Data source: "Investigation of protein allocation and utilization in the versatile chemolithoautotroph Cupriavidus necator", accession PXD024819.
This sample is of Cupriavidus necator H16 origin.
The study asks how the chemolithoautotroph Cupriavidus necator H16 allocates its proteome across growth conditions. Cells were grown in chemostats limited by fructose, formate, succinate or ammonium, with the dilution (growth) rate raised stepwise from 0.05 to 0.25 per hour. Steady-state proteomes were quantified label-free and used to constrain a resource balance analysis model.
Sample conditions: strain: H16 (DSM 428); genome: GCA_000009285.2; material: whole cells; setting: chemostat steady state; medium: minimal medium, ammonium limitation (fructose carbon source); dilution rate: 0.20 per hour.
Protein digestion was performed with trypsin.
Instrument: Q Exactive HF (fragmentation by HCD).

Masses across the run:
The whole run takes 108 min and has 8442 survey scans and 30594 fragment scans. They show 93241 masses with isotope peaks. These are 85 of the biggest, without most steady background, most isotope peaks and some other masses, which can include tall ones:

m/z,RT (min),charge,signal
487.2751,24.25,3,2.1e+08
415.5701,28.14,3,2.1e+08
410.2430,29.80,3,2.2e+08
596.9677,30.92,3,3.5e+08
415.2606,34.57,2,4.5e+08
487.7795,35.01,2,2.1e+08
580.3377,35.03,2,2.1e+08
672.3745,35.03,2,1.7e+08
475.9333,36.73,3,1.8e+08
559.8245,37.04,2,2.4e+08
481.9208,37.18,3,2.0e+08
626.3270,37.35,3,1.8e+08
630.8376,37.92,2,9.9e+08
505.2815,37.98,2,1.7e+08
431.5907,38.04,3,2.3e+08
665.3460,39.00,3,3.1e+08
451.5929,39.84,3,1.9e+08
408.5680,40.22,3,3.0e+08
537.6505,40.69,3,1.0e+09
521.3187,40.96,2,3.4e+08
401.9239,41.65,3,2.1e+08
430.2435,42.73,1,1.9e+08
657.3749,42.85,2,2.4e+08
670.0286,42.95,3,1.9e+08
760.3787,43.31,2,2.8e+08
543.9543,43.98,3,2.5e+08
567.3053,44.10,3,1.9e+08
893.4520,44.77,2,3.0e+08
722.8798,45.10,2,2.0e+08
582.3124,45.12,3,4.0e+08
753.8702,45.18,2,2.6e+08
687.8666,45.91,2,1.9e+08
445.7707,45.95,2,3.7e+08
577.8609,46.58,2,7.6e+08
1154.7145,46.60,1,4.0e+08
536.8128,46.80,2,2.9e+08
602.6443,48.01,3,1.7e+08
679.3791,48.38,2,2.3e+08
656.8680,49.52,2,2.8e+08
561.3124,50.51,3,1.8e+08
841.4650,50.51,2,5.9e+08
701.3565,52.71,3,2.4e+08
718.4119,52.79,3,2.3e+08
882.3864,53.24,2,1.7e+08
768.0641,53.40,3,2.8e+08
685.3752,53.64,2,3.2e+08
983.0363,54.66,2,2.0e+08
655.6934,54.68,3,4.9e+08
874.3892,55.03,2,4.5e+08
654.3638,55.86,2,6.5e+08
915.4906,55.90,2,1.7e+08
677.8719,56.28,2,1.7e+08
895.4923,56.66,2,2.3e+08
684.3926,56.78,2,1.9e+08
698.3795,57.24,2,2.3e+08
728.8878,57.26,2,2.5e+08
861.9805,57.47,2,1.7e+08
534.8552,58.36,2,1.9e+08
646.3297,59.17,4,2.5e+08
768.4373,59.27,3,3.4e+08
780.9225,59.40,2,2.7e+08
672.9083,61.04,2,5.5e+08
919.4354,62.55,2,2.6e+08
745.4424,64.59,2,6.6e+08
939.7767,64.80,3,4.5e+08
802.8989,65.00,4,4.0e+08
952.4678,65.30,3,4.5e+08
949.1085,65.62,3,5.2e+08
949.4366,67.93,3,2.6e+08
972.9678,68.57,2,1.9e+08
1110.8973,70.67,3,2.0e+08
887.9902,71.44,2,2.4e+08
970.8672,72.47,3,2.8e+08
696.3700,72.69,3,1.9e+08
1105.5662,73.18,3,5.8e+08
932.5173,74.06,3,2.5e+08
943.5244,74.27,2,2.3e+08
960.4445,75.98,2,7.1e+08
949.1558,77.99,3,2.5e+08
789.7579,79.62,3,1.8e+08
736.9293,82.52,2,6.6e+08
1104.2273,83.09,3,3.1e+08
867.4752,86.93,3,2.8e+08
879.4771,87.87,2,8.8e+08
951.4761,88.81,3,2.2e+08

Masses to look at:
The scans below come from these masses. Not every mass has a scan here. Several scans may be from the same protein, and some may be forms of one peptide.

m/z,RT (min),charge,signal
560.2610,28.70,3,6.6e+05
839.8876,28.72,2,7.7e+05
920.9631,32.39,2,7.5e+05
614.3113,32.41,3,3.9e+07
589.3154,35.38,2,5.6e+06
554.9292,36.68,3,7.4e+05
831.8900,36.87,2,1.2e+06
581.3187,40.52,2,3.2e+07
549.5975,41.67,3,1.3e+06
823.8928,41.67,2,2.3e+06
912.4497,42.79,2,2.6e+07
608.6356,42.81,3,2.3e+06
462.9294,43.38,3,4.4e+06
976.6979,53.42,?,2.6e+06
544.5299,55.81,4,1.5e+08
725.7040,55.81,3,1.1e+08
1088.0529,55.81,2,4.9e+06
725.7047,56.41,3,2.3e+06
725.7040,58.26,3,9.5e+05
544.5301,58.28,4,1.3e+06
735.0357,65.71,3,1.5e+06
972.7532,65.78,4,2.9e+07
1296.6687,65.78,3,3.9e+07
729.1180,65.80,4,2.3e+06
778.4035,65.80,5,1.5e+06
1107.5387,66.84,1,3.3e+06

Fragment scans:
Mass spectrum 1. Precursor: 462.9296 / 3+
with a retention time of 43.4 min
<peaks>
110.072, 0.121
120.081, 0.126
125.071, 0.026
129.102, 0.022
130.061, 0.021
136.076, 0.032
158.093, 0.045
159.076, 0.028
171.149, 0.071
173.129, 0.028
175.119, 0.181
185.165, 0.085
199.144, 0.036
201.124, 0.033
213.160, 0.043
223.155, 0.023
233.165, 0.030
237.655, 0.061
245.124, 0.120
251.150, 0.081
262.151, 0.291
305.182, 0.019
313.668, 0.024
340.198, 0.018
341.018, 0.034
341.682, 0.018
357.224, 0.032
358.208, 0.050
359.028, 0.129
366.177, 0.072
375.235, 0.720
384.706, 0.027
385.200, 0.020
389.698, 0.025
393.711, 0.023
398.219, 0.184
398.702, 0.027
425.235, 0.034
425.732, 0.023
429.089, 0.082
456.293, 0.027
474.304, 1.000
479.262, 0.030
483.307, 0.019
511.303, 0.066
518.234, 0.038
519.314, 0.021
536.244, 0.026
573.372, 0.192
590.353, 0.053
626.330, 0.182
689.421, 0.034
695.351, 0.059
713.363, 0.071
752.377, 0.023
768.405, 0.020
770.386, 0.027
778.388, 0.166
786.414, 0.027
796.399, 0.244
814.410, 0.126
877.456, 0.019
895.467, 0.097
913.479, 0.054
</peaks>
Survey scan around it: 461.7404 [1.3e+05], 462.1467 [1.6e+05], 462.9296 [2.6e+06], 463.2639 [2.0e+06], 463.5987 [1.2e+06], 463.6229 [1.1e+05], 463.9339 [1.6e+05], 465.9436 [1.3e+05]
Proposed peptide: FLHLDSTVVLSR
Estimated confidence: high
Lower-ranked matches: n/a
Source protein: ATP synthase subunit beta (atpD, Q0K5M7)
Fragment matches: 474.304 y4; 375.235 y3; 262.151 y2; 796.399 b7-18; 573.372 y5; 398.219 b3; 626.330 b5; 175.119 y1; 120.081 immonium F; 814.410 b7; 110.072 immonium H; 245.124 y2-17; 895.467 b8-18; 185.165 VL-28 internal; 251.150 LH internal; 366.177 HLD internal; 171.149 VV-28 internal; 713.363 b6; 511.303 b4; 237.655 y4^2; 695.351 b6-18; 913.479 b8; 358.208 y3-17; 158.093 y1-17; 213.160 VL internal; 199.144 VV internal; 201.124 TV internal; 357.224 y3-18; 233.165 a2; 479.262 LHLD internal; 173.129 TV-28 internal; 786.414 a7; 456.293 y4-18; 398.702 b7-18^2; 313.668 b5^2; 223.155 LH-28 internal; 483.307 a4

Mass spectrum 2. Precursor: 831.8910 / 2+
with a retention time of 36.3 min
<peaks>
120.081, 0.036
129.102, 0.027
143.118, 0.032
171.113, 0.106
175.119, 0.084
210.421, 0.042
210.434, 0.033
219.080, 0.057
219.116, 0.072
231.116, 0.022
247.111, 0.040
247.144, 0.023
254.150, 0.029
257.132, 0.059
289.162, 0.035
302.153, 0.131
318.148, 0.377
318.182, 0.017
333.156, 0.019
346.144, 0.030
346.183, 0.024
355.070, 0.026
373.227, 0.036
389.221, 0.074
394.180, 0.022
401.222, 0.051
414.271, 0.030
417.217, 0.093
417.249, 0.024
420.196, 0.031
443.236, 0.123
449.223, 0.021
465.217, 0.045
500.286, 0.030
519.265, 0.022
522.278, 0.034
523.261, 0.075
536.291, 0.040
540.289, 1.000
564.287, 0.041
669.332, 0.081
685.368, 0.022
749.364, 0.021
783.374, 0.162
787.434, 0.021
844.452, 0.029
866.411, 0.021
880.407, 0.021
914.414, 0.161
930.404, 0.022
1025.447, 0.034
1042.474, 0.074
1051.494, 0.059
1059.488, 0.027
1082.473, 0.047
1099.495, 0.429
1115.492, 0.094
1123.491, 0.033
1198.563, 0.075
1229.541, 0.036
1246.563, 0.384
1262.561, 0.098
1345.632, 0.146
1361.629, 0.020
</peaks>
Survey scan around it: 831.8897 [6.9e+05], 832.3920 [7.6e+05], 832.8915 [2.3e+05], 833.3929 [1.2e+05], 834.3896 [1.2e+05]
Proposed peptide: VAM(ox)VFGQMNEPPGNR
Estimated confidence: high
Lower-ranked matches: n/a
Source protein: ATP synthase subunit beta (atpD, Q0K5M7)
Fragment matches: 540.289 y5; 1099.495 y10; 1246.563 y11; 318.148 b3; 783.374 y7; 914.414 y8; 1345.632 y12; 443.236 y4; 171.113 b2; 417.217 b4; 175.119 y1; 669.332 y6; 523.261 y5-17; 389.221 a4; 1042.474 y9; 219.116 M(ox)V-28 internal; 219.080 AM(ox) internal; 1082.473 y10-17; 465.217 AM(ox)VF internal; 564.287 b5; 536.291 a5; 247.111 M(ox)V internal; 1229.541 y11-17; 120.081 immonium F; 289.162 y2; 1025.447 y9-17; 1123.491 b10; 143.118 a2; 500.286 b5-64; 254.150 b3-64; 1059.488 b10-64; 346.183 y3; 247.144 VF internal; 685.368 b7-64; 394.180 M(ox)VF internal; 749.364 b7; 880.407 b8; 333.156 FGQ internal

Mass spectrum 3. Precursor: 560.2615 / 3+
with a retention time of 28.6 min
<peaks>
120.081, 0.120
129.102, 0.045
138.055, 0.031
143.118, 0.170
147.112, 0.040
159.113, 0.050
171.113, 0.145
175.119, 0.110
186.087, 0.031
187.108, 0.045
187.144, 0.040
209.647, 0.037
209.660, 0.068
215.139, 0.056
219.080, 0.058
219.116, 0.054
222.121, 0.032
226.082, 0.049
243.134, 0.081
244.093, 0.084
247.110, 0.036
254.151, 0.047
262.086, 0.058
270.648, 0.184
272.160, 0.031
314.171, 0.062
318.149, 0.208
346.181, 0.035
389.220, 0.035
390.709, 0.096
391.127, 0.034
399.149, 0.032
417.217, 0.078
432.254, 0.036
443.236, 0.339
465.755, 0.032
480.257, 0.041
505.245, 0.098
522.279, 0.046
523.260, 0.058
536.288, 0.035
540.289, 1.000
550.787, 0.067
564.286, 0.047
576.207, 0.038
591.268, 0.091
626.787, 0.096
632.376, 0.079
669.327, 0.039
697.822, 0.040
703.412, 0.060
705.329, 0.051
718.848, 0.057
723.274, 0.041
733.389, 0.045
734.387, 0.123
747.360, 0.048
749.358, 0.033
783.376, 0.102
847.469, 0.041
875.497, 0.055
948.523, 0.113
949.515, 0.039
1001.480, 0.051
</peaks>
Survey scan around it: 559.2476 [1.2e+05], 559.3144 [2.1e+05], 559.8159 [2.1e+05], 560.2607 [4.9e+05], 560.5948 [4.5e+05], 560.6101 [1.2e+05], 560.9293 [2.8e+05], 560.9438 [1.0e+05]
Against scan 2, this peptide measures about 16.00 Da heavier. Recurring here: that scan's b4, b5, y1, y3, y4, y5, y6 and y7.
Proposed peptide: VAM(ox)VFGQM(ox)NEPPGNR
Estimated confidence: high
Lower-ranked matches: n/a
Source protein: ATP synthase subunit beta (atpD, Q0K5M7)
Fragment matches: 540.289 y5; 443.236 y4; 318.149 b3; 270.648 y5^2; 143.118 a2; 171.113 b2; 120.081 immonium F; 175.119 y1; 783.376 y7; 244.093 NE internal; 417.217 b4; 219.080 AM(ox) internal; 523.260 y5-17; 262.086 M(ox)N internal; 219.116 M(ox)V-28 internal; 226.082 NE-18 internal; 254.151 b3-64; 564.286 b5; 669.327 y6; 247.110 M(ox)V internal; 346.181 y3; 536.288 a5; 389.220 a4; 391.127 M(ox)NE internal; 222.121 y4^2; 186.087 GQ internal

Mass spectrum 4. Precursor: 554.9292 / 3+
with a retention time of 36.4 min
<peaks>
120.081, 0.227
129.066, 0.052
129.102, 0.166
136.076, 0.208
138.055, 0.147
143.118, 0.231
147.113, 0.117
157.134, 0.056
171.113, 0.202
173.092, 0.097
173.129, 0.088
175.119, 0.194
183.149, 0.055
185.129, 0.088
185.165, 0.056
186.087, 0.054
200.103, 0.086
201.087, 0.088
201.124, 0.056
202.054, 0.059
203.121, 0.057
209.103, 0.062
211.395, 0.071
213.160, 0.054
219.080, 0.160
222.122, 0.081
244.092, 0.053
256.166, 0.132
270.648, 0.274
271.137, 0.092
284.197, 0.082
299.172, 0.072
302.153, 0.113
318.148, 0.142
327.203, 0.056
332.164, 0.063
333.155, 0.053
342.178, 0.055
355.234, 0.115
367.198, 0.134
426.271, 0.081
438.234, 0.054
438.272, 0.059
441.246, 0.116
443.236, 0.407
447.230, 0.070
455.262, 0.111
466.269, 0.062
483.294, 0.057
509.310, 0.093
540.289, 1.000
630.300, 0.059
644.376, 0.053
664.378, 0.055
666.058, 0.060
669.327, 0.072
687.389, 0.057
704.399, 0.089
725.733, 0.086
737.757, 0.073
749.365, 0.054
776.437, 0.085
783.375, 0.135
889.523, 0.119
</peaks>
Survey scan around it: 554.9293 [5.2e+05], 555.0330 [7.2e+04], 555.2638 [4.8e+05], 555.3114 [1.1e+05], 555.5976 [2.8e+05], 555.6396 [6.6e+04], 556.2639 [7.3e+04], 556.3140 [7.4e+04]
Same neutral mass as scan 2, at another charge and at about the same time. Recurring here: scan 2's b2, b3, b7, y1, y4, y5, y6 and y7.
Proposed peptide: VAM(ox)VFGQMNEPPGNR
Estimated confidence: fairly high
Lower-ranked matches: VAMVFGQM(ox)NEPPGNR [very low]
Source protein: ATP synthase subunit beta (atpD, Q0K5M7)
Fragment matches (first sequence): 540.289 y5; 443.236 y4; 270.648 y5^2; 143.118 a2; 120.081 immonium F; 171.113 b2; 175.119 y1; 219.080 AM(ox) internal; 318.148 b3; 783.375 y7; 222.122 y4^2; 669.327 y6; 186.087 GQ internal; 749.365 b7; 333.155 FGQ internal; 244.092 NE internal

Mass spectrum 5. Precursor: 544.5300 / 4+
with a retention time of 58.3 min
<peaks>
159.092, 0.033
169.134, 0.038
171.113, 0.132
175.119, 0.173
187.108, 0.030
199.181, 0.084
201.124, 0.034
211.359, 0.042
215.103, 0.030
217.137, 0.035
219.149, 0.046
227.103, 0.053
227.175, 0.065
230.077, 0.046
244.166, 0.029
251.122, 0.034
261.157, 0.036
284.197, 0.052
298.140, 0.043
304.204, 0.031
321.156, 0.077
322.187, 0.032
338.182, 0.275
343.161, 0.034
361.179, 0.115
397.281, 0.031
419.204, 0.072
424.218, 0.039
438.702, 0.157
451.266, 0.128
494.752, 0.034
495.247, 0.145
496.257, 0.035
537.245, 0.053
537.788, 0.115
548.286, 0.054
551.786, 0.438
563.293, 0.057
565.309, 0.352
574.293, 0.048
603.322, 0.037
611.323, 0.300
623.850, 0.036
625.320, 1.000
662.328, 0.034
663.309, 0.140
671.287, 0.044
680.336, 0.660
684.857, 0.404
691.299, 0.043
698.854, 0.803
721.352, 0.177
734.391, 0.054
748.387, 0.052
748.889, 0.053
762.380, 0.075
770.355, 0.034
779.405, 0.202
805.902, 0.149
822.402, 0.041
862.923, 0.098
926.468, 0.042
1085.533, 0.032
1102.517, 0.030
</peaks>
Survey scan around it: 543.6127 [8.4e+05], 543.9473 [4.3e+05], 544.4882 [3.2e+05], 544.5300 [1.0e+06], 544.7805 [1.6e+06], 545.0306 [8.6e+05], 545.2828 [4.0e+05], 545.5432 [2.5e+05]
Proposed peptide: FRDEGRDILFFVDNIYR
Estimated confidence: high
Lower-ranked matches: n/a
Source protein: ATP synthase subunit beta (atpD, Q0K5M7)
Fragment matches: 625.320 b10^2; 698.854 b11^2; 680.336 y5; 551.786 b9^2; 565.309 y4; 338.182 y2; 779.405 y6; 175.119 y1; 438.702 b7^2; 805.902 b13^2; 495.247 b8^2; 663.309 y5-17; 451.266 y3; 862.923 b14^2; 199.181 IL-28 internal; 321.156 y2-17; 762.380 y6-17; 419.204 b3; 227.175 IL internal; 548.286 y4-17; 748.889 b12^2 13C; 748.387 b12^2; 230.077 DN internal; 926.468 y7; 343.161 DNI internal; 662.328 y5-18; 1085.533 b9-17; 215.103 VD internal; 187.108 VD-28 internal

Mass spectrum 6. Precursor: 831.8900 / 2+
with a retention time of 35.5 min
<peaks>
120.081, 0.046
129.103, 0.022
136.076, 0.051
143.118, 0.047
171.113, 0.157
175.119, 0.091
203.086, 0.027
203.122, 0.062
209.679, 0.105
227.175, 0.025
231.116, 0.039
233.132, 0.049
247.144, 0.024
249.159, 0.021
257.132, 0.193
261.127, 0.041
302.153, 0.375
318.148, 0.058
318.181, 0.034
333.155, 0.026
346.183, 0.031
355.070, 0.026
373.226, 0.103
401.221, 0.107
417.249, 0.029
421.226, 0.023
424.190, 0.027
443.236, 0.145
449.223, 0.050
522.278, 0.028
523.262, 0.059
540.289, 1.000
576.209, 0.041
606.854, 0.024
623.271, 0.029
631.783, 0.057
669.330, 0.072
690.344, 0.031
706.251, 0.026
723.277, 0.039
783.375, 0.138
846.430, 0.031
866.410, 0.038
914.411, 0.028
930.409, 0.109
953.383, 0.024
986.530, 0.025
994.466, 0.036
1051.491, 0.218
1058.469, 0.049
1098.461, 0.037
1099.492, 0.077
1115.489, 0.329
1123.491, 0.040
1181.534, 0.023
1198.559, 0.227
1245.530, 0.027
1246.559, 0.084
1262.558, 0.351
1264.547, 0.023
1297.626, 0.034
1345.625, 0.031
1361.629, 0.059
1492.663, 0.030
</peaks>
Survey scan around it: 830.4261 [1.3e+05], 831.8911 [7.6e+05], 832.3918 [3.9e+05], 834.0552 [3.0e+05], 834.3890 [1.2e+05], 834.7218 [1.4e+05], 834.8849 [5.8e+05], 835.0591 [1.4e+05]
Same neutral mass as scan 4, at another charge. A modification may sit on another residue here, which would move the fragments between the two sites. The peaks in common include that scan's b2, y1, y4, y5, y6 and y7.
Proposed peptide: VAMVFGQM(ox)NEPPGNR
Estimated confidence: high
Lower-ranked matches: n/a
Source protein: ATP synthase subunit beta (atpD, Q0K5M7)
Fragment matches: 540.289 y5; 302.153 b3; 1262.558 y11; 1115.489 y10; 1198.559 y11-64; 1051.491 y10-64; 171.113 b2; 443.236 y4; 783.375 y7; 930.409 y8; 401.221 b4; 373.226 a4; 175.119 y1; 669.330 y6; 203.122 MV-28 internal; 1361.629 y12; 523.262 y5-17; 631.783 y11^2; 449.223 AMVF internal; 1058.469 y9; 143.118 a2; 120.081 immonium F; 1123.491 b10; 231.116 MV internal; 866.410 y8-64; 1098.461 y10-17; 994.466 y9-64; 1297.626 y12-64; 346.183 y3; 1492.663 y13; 623.271 y11-17^2; 203.086 AM internal; 1245.530 y11-17; 333.155 FGQ internal; 247.144 VF internal

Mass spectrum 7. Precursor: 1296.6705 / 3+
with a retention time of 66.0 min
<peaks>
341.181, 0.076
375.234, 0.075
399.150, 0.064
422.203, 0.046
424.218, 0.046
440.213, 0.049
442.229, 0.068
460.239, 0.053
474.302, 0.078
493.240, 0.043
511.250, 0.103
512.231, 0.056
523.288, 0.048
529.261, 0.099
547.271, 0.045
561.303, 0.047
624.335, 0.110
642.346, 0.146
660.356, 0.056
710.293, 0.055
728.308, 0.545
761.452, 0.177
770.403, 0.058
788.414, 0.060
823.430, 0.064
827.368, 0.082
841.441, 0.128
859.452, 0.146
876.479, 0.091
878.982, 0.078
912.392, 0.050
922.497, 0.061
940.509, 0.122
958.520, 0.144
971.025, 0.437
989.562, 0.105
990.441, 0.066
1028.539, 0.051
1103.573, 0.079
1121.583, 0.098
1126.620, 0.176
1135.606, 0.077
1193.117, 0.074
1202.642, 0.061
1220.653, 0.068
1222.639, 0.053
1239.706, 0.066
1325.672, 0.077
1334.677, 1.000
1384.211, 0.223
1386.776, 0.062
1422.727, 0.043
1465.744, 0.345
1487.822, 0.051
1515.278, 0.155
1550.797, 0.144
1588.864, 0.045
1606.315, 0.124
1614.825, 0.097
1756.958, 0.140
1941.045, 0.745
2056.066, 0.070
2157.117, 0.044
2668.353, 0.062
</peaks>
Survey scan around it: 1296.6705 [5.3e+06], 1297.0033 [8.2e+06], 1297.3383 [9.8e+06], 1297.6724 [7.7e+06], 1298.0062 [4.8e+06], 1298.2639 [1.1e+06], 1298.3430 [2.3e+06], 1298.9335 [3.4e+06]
Proposed peptide: TGSITSIQAVYVPADDLTDPSPATTFLHLDSTVVLSR
Estimated confidence: high
Lower-ranked matches: n/a
Source protein: ATP synthase subunit beta (atpD, Q0K5M7)
Fragment matches: 1334.677 y25^2; 1941.045 y18; 971.025 y18^2; 1465.744 y27^2; 1384.211 y26^2; 761.452 y7; 1126.620 y10; 1515.278 y28^2; 859.452 b9; 642.346 b7-18; 1550.797 y29^2; 958.520 b10; 1756.958 y16; 841.441 b9-18; 1606.315 y30-17^2; 940.509 b10-18; 989.562 y9; 529.261 b6-18; 1121.583 b11; 1614.825 y30^2; 876.479 y8; 1103.573 b11-18; 474.302 y4; 878.982 y16^2; 1135.606 y21^2; 1325.672 y25-18^2; 341.181 b4-18; 375.234 y3; 1193.117 y22^2; 2056.066 y19; 1220.653 b12; 442.229 b5-18; 1239.706 y11; 399.150 PADD internal; 1386.776 y12; 2668.353 y25; 1202.642 b12-18; 922.497 y17^2; 788.414 b8; 770.403 b8-18; 512.231 PADDL internal; 660.356 b7; 460.239 b5; 1487.822 y13; 1028.539 y19^2; 547.271 b6; 1588.864 y14; 2157.117 y20

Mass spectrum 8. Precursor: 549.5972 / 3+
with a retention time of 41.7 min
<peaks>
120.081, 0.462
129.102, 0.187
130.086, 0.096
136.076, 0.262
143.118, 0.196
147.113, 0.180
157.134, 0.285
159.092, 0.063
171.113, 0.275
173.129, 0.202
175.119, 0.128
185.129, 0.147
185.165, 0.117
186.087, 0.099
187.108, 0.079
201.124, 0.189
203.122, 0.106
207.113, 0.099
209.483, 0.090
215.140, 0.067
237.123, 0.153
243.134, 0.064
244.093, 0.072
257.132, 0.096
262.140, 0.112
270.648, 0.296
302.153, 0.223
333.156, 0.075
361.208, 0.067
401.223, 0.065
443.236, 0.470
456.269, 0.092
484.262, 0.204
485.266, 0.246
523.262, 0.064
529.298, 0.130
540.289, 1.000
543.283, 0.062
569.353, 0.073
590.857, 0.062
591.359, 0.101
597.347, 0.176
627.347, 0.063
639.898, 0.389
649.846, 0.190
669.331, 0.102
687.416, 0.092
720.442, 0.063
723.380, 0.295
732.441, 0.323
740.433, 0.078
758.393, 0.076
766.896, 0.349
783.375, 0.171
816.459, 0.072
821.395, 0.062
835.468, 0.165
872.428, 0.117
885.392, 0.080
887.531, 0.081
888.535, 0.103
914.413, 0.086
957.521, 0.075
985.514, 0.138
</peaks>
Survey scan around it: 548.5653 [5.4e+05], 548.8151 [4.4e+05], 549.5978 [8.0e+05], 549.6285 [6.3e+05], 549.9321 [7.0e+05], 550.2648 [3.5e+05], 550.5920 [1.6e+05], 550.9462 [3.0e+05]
Compared with scan 6, the neutral mass is about 16.00 Da lighter. The peaks in common include that scan's b2, b3, b4, y1, y4, y5, y6 and y7. Moved by the same mass: scan 6's y8 to 914.413.
Proposed peptide: VAMVFGQMNEPPGNR
Estimated confidence: high
Lower-ranked matches: n/a
Source protein: ATP synthase subunit beta (atpD, Q0K5M7)
Fragment matches: 540.289 y5; 443.236 y4; 120.081 immonium F; 270.648 y5^2; 171.113 b2; 302.153 b3; 143.118 a2; 783.375 y7; 175.119 y1; 669.331 y6; 914.413 y8; 333.156 FGQ internal; 401.223 b4; 523.262 y5-17

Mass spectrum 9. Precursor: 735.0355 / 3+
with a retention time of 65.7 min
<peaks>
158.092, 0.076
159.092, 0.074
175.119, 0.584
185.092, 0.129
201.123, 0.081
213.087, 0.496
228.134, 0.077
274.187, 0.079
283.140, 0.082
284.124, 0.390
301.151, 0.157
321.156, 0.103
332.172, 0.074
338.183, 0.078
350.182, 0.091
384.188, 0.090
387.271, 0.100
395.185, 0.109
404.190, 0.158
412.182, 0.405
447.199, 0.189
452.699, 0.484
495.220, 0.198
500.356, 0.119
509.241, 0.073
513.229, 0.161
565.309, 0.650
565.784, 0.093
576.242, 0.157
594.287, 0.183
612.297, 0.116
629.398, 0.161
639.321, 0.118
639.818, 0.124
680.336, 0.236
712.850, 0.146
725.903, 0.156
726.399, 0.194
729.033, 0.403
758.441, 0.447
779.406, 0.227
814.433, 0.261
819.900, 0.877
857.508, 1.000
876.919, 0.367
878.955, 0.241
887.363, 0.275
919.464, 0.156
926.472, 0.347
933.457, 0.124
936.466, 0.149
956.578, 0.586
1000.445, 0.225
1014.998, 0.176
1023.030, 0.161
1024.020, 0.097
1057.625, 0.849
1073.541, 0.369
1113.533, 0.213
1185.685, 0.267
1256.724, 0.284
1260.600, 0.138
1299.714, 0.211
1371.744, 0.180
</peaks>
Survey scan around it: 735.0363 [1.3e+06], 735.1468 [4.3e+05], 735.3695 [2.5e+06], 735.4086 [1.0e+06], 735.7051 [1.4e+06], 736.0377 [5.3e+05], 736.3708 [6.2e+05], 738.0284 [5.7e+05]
Relative to scan 5, the neutral mass is about 27.99 Da heavier. Recurring here: that scan's y1, y2, y4, y5, y6 and y7. Shifted by that mass, divided by the ion's charge: that scan's b3 to 447.199, b7^2 to 452.699, b8^2 to 509.241, b9^2 to 565.784, b10^2 to 639.321.
Proposed peptide: (fo)-FRDEGRDILFFVDNIYR
Estimated confidence: medium
Lower-ranked matches: n/a
Source protein: ATP synthase subunit beta (atpD, Q0K5M7), if the peptide is right
Fragment matches: 819.900 b13^2; 565.309 y4; 175.119 y1; 452.699 b7^2; 729.033 precursor-18^3; 1073.541 y8; 876.919 b14^2; 926.472 y7; 887.363 b7-17; 814.433 y13^2; 878.955 y14^2; 680.336 y5; 779.406 y6; 1000.445 b8-17; 1113.533 b9-17; 1299.714 y10; 447.199 b3; 1014.998 b16^2; 576.242 b4; 936.466 y15^2; 712.850 b11^2; 1260.600 b10-17; 639.818 b10^2 13C; 933.457 b15^2; 639.321 b10^2; 395.185 b6^2; 321.156 y2-17; 565.784 b9^2; 338.183 y2; 228.134 NI internal; 158.092 y1-17; 332.172 b2; 509.241 b8^2

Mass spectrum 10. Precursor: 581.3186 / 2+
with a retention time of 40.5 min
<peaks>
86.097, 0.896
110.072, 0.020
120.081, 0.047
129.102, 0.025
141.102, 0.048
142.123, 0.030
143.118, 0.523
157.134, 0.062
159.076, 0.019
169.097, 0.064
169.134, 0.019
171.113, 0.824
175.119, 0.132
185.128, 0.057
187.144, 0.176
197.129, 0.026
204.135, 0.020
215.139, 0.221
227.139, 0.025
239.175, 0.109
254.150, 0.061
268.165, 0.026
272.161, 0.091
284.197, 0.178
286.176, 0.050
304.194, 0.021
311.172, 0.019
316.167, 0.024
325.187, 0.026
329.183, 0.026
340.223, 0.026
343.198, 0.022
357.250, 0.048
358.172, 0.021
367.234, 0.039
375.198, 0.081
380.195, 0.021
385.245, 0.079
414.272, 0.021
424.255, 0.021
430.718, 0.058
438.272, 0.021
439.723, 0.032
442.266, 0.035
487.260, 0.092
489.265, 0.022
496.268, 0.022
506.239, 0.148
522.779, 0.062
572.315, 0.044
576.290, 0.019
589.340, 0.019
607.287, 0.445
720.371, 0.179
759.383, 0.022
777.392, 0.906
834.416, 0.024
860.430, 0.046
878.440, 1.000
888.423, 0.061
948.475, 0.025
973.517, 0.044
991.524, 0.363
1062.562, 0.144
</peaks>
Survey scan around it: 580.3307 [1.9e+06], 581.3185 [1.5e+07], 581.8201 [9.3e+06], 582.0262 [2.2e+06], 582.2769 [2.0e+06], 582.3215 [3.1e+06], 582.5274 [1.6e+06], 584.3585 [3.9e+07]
Proposed peptide: VALTGLTMAER
Estimated confidence: high
Lower-ranked matches: n/a
Source protein: ATP synthase subunit beta (atpD, Q0K5M7)
Fragment matches: 878.440 y8; 777.392 y7; 86.097 immonium L/I; 171.113 b2; 143.118 a2; 607.287 y5; 991.524 y9; 215.139 LT internal; 720.371 y6; 284.197 b3; 187.144 LT-28 internal; 506.239 y4; 1062.562 y10; 175.119 y1; 487.260 y9-18^2; 272.161 LTG internal; 375.198 y3; 385.245 b4; 157.134 AL-28 internal; 522.779 y10-18^2; 254.150 LTG-18 internal; 430.718 y8-18^2; 185.128 AL internal; 286.176 ALT internal; 357.250 a4; 860.430 y8-18; 973.517 y9-18; 572.315 precursor-18^2; 367.234 b4-18; 442.266 b5; 439.723 y8^2; 197.129 LT-18 internal; 268.165 ALT-18 internal; 343.198 ALTG internal; 496.268 y9^2; 759.383 y7-18; 424.255 b5-18; 358.172 y3-17; 414.272 a5; 380.195 y7-18^2; 159.076 TG internal

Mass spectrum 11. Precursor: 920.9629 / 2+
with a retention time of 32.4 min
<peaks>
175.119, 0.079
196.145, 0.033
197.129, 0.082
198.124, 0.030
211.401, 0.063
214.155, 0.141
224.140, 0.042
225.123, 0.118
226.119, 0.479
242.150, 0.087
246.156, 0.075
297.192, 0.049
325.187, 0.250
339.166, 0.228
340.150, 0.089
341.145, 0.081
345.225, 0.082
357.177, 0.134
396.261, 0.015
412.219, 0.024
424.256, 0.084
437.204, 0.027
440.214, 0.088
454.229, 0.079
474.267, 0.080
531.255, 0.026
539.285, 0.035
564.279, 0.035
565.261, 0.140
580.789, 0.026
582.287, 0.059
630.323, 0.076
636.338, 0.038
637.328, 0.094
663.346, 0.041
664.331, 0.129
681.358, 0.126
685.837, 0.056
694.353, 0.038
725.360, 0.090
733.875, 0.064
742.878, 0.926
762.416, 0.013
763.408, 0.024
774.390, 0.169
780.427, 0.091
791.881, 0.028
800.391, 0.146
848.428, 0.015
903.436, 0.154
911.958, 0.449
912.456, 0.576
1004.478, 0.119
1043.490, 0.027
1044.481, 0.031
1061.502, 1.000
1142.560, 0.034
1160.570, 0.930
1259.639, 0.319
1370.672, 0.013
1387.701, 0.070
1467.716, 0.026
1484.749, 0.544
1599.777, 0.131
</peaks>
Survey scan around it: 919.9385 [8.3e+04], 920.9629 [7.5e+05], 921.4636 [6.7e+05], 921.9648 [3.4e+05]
Proposed peptide: QLDPQVVGTEHYEVAR
Estimated confidence: high
Lower-ranked matches: n/a
Source protein: ATP synthase subunit beta (atpD, Q0K5M7)
Fragment matches: 1061.502 y9; 1160.570 y10; 742.878 y13^2; 912.456 precursor-17^2; 1484.749 y13; 226.119 PQ internal; 911.958 precursor-18^2; 1259.639 y11; 325.187 PQV internal; 339.166 b3-18; 774.390 y6; 903.436 y7; 800.391 y14^2; 214.155 a2; 565.261 b5-17; 357.177 b3; 1599.777 y14; 664.331 b6-17; 681.358 b6; 1004.478 y8; 225.123 b2-17; 637.328 y5; 780.427 b7; 340.150 b3-17; 440.214 DPQV internal; 242.150 b2; 424.256 PQVV internal; 345.225 y3; 341.145 DPQ internal; 474.267 y4; 454.229 b4; 175.119 y1; 630.323 y11^2; 246.156 y2; 1387.701 y12; 733.875 y13-18^2; 582.287 b5; 685.837 y12-17^2; 224.140 b2-18; 663.346 b6-18; 694.353 y12^2; 564.279 b5-18; 1142.560 y10-18; 1044.481 y9-17; 198.124 PQ-28 internal; 791.881 y14-17^2; 1043.490 y9-18; 437.204 b4-17; 1467.716 y13-17; 580.789 y10^2; 531.255 y9^2; 848.428 y15-17^2; 1370.672 y12-17; 762.416 b7-18

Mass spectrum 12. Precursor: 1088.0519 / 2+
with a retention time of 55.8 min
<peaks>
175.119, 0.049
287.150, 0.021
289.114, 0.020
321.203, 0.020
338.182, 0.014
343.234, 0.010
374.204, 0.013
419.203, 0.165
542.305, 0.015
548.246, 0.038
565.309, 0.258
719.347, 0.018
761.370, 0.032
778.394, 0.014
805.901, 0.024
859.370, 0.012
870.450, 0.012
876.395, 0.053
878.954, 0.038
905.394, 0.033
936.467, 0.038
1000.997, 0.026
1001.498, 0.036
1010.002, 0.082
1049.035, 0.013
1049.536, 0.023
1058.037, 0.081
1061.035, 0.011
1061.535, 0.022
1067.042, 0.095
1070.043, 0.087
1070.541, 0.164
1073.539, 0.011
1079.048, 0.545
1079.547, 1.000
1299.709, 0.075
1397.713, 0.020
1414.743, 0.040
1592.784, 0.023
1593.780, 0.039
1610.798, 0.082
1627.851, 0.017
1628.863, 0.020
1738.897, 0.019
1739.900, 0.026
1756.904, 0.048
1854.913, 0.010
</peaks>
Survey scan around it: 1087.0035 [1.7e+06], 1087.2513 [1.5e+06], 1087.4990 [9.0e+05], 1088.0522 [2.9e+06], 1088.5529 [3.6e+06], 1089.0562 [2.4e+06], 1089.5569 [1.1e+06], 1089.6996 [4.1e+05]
Same neutral mass as scan 5, in a different charge state, but 2 min earlier. The peaks in common include that scan's b3, b13^2, y1, y2 and y4.
Proposed peptide: FRDEGRDILFFVDNIYR
Estimated confidence: high
Lower-ranked matches: n/a
Source protein: ATP synthase subunit beta (atpD, Q0K5M7)
Fragment matches: 1079.547 precursor-17^2; 1079.048 precursor-18^2; 565.309 y4; 419.203 b3; 1610.798 b13; 1299.709 y10; 876.395 b7; 175.119 y1; 1756.904 y14; 1414.743 y11; 1593.780 b13-17; 936.467 y15^2; 548.246 b4; 878.954 y14^2; 1001.498 b16^2 13C; 761.370 b6; 1000.997 b16^2; 1739.900 y14-18 13C; 805.901 b13^2; 1592.784 b13-18; 287.150 b2-17; 1397.713 y11-17; 1628.863 y13 13C; 1738.897 y14-18; 1627.851 y13; 338.182 y2; 859.370 b7-17; 1073.539 y8; 1854.913 y15-17

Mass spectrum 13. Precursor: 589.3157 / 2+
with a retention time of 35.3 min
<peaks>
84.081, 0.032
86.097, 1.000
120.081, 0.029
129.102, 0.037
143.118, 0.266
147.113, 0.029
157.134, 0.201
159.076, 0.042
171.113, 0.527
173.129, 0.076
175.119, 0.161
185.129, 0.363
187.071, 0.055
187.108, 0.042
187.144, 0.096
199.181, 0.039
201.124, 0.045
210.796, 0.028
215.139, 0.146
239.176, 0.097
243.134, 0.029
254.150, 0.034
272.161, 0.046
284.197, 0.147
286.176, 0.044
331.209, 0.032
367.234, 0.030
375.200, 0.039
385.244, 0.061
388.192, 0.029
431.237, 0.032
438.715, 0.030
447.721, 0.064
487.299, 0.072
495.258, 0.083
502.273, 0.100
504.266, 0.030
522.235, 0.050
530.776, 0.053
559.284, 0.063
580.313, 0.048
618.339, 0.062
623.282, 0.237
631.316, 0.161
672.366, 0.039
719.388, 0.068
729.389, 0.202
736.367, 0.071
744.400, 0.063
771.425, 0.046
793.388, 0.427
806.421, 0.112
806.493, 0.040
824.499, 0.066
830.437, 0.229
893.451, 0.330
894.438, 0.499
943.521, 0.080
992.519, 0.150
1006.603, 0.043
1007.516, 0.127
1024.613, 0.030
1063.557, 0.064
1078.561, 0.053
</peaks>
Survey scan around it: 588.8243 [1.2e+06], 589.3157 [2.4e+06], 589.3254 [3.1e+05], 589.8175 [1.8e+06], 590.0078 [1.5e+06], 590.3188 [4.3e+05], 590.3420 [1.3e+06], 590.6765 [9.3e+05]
Compared with scan 10, the neutral mass is about 15.99 Da heavier. Recurring here: that scan's b2, b3, b4, y1 and y3. Moved by the same mass: scan 10's y4 to 522.235, y5 to 623.282, y6 to 736.367, y7 to 793.388, y8 to 894.438.
Proposed peptide: VALTGLTM(ox)AER
Estimated confidence: high
Lower-ranked matches: n/a
Source protein: ATP synthase subunit beta (atpD, Q0K5M7)
Fragment matches: 86.097 immonium L/I; 171.113 b2; 894.438 y8; 793.388 y7; 185.129 AL internal; 143.118 a2; 623.282 y5; 830.437 y8-64; 729.389 y7-64; 157.134 AL-28 internal; 175.119 y1; 284.197 b3; 215.139 LT internal; 1007.516 y9; 187.144 LT-28 internal; 495.258 y9-18^2; 943.521 y9-64; 736.367 y6; 447.721 y8^2; 559.284 y5-64; 385.244 b4; 530.776 y10-18^2; 1078.561 y10; 522.235 y4; 580.313 precursor-18^2; 272.161 LTG internal; 286.176 ALT internal; 159.076 TG internal; 375.200 y3; 672.366 y6-64; 254.150 LTG-18 internal; 504.266 y9^2; 367.234 b4-18; 438.715 y8-18^2; 388.192 y7-18^2
Probable co-eluting peptide: LLARPTATLSLEAQQR, 3+, precursor 590.01. Ions: 431.237 y3; 502.273 y4; 631.316 y5; 744.400 y6; 824.499 b8; 1024.613 b10

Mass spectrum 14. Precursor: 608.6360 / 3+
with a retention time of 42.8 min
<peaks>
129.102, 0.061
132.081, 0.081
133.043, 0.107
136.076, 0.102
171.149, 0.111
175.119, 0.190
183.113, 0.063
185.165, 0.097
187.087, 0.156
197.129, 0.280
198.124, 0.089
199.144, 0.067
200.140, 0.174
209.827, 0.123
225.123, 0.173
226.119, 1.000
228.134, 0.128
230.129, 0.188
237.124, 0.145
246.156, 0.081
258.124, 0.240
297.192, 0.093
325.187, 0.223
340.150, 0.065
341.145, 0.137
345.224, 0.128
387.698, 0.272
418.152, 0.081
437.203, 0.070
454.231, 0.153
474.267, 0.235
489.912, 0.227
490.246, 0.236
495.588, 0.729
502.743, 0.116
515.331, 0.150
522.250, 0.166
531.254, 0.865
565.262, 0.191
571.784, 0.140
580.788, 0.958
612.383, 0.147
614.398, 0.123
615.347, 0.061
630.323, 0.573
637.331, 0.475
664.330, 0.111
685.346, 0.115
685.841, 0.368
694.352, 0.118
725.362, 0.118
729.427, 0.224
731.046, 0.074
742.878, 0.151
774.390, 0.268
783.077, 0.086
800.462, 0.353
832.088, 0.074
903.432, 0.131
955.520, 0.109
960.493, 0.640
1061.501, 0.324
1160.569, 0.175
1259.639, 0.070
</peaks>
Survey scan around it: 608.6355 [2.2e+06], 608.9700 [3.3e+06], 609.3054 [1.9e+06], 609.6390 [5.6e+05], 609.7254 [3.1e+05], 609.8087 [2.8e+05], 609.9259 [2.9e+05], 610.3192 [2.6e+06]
Against scan 11, this peptide measures about 17.03 Da lighter. The peaks in common include that scan's y9, y9^2, y10, y10^2, y11, y11^2, y12^2 and y13^2. Shifted by that mass: that scan's b2 to 225.123, b3 to 340.150, b4 to 437.203, b5 to 565.262, b6 to 664.330.
Proposed peptide: (pyro)-QLDPQVVGTEHYEVAR
Estimated confidence: high
Lower-ranked matches: n/a
Source protein: ATP synthase subunit beta (atpD, Q0K5M7)
Fragment matches: 226.119 PQ internal; 580.788 y10^2; 531.254 y9^2; 495.588 y13^3; 630.323 y11^2; 637.331 y5; 685.841 y12-17^2; 1061.501 y9; 197.129 a2; 387.698 y6^2; 774.390 y6; 474.267 y4; 325.187 PQV internal; 565.262 b5; 175.119 y1; 1160.569 y10; 200.140 QV-28 internal; 225.123 b2; 522.250 y9-18^2; 454.231 LDPQ internal; 742.878 y13^2; 571.784 y10-18^2; 341.145 DPQ internal; 903.432 y7; 228.134 QV internal; 345.224 y3; 694.352 y12^2; 502.743 y8^2; 685.346 y12-18^2; 664.330 b6; 171.149 VV-28 internal; 136.076 immonium Y; 198.124 PQ-28 internal; 246.156 y2; 1259.639 y11; 437.203 b4; 199.144 VV internal; 340.150 b3

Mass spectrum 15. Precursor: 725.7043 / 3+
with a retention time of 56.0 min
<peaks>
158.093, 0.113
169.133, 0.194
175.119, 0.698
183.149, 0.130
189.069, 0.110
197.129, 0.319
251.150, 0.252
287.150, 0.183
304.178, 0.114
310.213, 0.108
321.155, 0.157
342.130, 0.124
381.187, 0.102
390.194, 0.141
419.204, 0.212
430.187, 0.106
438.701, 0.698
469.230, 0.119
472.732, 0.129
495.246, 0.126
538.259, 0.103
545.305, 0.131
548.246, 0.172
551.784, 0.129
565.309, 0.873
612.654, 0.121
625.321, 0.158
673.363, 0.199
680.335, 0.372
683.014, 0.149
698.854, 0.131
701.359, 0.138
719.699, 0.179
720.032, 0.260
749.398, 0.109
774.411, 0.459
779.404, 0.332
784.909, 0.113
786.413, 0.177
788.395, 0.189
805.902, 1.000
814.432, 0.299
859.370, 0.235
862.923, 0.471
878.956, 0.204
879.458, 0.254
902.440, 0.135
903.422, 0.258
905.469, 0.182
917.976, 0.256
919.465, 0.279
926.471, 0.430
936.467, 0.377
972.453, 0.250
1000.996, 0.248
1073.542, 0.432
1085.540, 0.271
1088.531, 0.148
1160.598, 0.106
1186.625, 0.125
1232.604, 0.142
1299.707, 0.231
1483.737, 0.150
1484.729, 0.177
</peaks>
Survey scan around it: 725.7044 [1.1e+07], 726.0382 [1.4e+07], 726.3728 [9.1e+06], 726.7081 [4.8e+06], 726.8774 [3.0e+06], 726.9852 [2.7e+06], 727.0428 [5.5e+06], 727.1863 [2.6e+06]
The same neutral mass as scan 5, at another charge, but 2 min earlier. The peaks in common include that scan's b11^2, b13^2, b14^2, y1, y4, y5, y6 and y7.
Proposed peptide: FRDEGRDILFFVDNIYR
Estimated confidence: high
Lower-ranked matches: n/a
Source protein: ATP synthase subunit beta (atpD, Q0K5M7)
Fragment matches: 805.902 b13^2; 565.309 y4; 175.119 y1; 438.701 b7^2; 862.923 b14^2; 1073.542 y8; 926.471 y7; 936.467 y15^2; 680.335 y5; 779.404 y6; 814.432 y13^2; 919.465 b15^2; 1085.540 b9-17; 720.032 precursor-17^3; 879.458 y14^2 13C; 972.453 b8-17; 1000.996 b16^2; 859.370 b7-17; 1299.707 y10; 419.204 b3; 878.956 y14^2; 287.150 b2-17; 719.699 precursor-18^3; 548.246 b4; 625.321 b10^2; 321.155 y2-17; 1232.604 b10-17; 698.854 b11^2; 551.784 b9^2; 495.246 b8^2; 1186.625 y9; 304.178 b2; 158.093 y1-17; 430.187 b7-17^2; 381.187 b6^2

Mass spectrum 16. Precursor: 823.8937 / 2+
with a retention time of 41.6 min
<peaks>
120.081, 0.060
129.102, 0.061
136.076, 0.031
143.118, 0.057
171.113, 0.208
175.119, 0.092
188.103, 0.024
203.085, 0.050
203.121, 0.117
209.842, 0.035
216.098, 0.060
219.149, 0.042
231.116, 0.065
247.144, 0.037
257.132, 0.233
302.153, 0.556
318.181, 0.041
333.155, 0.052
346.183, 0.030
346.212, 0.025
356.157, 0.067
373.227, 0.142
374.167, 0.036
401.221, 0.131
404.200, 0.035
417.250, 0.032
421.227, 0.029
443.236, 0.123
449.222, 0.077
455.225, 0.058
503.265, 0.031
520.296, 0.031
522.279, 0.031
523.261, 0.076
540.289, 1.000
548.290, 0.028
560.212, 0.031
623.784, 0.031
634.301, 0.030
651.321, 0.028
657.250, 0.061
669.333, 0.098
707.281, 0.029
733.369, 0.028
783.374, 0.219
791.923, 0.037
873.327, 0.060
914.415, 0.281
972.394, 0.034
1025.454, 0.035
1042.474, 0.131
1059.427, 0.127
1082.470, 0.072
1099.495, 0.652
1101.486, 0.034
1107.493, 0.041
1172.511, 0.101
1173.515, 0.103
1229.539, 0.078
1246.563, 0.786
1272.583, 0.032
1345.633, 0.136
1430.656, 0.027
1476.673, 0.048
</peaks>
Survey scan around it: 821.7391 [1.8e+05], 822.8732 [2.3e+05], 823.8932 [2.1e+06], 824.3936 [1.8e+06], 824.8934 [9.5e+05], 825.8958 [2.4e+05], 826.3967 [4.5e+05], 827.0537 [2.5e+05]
The same neutral mass as scan 8, in a different charge state and at about the same time. Shared peaks include that scan's b3, b4, y1, y4, y5, y6, y7 and y8.
Proposed peptide: VAMVFGQMNEPPGNR
Estimated confidence: high
Lower-ranked matches: n/a
Source protein: ATP synthase subunit beta (atpD, Q0K5M7)
Fragment matches: 540.289 y5; 1246.563 y11; 1099.495 y10; 302.153 b3; 914.415 y8; 783.374 y7; 171.113 b2; 373.227 a4; 1345.633 y12; 401.221 b4; 1042.474 y9; 443.236 y4; 203.121 MV-28 internal; 669.333 y6; 175.119 y1; 1229.539 y11-17; 449.222 AMVF internal; 523.261 y5-17; 1082.470 y10-17; 231.116 MV internal; 120.081 immonium F; 143.118 a2; 333.155 FGQ internal; 203.085 AM internal; 1476.673 y13; 219.149 VF-28 internal; 1107.493 b10; 247.144 VF internal; 1025.454 y9-17; 623.784 y11^2; 520.296 a5; 346.183 y3; 548.290 b5; 733.369 b7; 651.321 y6-18

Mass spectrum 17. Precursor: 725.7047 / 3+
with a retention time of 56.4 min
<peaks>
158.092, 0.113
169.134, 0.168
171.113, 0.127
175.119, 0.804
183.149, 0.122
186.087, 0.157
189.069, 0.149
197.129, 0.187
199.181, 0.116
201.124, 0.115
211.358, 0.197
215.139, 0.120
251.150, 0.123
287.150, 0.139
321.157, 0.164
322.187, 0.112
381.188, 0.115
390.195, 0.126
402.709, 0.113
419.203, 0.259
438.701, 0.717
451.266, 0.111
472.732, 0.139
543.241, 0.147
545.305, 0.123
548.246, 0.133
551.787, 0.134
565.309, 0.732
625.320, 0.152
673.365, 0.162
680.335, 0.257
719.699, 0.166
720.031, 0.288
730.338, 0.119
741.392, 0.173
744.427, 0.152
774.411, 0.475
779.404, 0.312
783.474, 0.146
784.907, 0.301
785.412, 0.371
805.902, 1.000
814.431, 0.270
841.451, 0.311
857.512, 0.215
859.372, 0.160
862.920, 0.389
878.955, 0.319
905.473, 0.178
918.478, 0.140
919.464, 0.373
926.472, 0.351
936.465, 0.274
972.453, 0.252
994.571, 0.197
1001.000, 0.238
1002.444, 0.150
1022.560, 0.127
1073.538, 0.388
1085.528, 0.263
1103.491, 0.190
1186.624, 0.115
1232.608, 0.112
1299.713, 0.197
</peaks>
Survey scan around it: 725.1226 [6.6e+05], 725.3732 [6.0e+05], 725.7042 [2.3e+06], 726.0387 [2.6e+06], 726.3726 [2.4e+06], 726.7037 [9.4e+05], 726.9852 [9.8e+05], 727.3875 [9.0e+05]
Same precursor as scan 15 and at about the same time. Shared peaks include scan 15's y6, y7, y8, y9, y10, y13^2, y14^2 and y15^2.
Proposed peptide: FRDEGRDILFFVDNIYR
Estimated confidence: high
Lower-ranked matches: n/a
Source protein: ATP synthase subunit beta (atpD, Q0K5M7)
Fragment matches: 805.902 b13^2; 175.119 y1; 565.309 y4; 438.701 b7^2; 862.920 b14^2; 1073.538 y8; 919.464 b15^2; 926.472 y7; 878.955 y14^2; 779.404 y6; 720.031 precursor-17^3; 936.465 y15^2; 814.431 y13^2; 1085.528 b9-17; 419.203 b3; 680.335 y5; 972.453 b8-17; 1001.000 b16^2; 1299.713 y10; 719.699 precursor-18^3; 321.157 y2-17; 859.372 b7-17; 625.320 b10^2; 287.150 b2-17; 551.787 b9^2; 548.246 b4; 1186.624 y9; 381.188 b6^2; 158.092 y1-17; 1232.608 b10-17; 451.266 y3

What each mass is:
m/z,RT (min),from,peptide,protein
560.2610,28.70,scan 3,VAM(ox)VFGQM(ox)NEPPGNR,atpD
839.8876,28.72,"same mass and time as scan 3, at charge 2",VAM(ox)VFGQM(ox)NEPPGNR,atpD
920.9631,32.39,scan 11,QLDPQVVGTEHYEVAR,atpD
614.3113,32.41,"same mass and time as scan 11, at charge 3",QLDPQVVGTEHYEVAR,atpD
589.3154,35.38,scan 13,VALTGLTM(ox)AER,atpD
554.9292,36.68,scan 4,VAM(ox)VFGQMNEPPGNR (site uncertain),atpD
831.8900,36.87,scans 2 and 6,VAM(ox)VFGQMNEPPGNR,atpD
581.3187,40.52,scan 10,VALTGLTMAER,atpD
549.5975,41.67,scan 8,VAMVFGQMNEPPGNR,atpD
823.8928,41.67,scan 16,VAMVFGQMNEPPGNR,atpD
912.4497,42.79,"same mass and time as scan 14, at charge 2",(pyro)-QLDPQVVGTEHYEVAR,atpD
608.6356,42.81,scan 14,(pyro)-QLDPQVVGTEHYEVAR,atpD
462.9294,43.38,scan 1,FLHLDSTVVLSR,atpD
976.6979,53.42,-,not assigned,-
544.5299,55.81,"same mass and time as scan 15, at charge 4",FRDEGRDILFFVDNIYR,atpD
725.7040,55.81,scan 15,FRDEGRDILFFVDNIYR,atpD
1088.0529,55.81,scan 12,FRDEGRDILFFVDNIYR,atpD
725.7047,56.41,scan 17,FRDEGRDILFFVDNIYR,atpD
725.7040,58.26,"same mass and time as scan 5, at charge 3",FRDEGRDILFFVDNIYR,atpD
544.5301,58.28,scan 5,FRDEGRDILFFVDNIYR,atpD
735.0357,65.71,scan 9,(fo)-FRDEGRDILFFVDNIYR (uncertain),"atpD, if the peptide is right"
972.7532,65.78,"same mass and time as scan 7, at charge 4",TGSITSIQAVYVPADDLTDPSPATTFLHLDSTVVLSR,atpD
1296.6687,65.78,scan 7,TGSITSIQAVYVPADDLTDPSPATTFLHLDSTVVLSR,atpD
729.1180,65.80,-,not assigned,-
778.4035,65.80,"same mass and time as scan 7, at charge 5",TGSITSIQAVYVPADDLTDPSPATTFLHLDSTVVLSR,atpD
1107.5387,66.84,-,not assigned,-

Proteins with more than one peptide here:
- Scans 1, 2, 3, 4, 5, 6, 7, 8, 10, 11, 12, 13, 14, 15, 16 and 17: 6 peptides of ATP synthase subunit beta (atpD, Q0K5M7). These scans cover residues 209-223, 226-253, 294-330 and 350-365 of its 467 residues. Scan 9 may belong here too.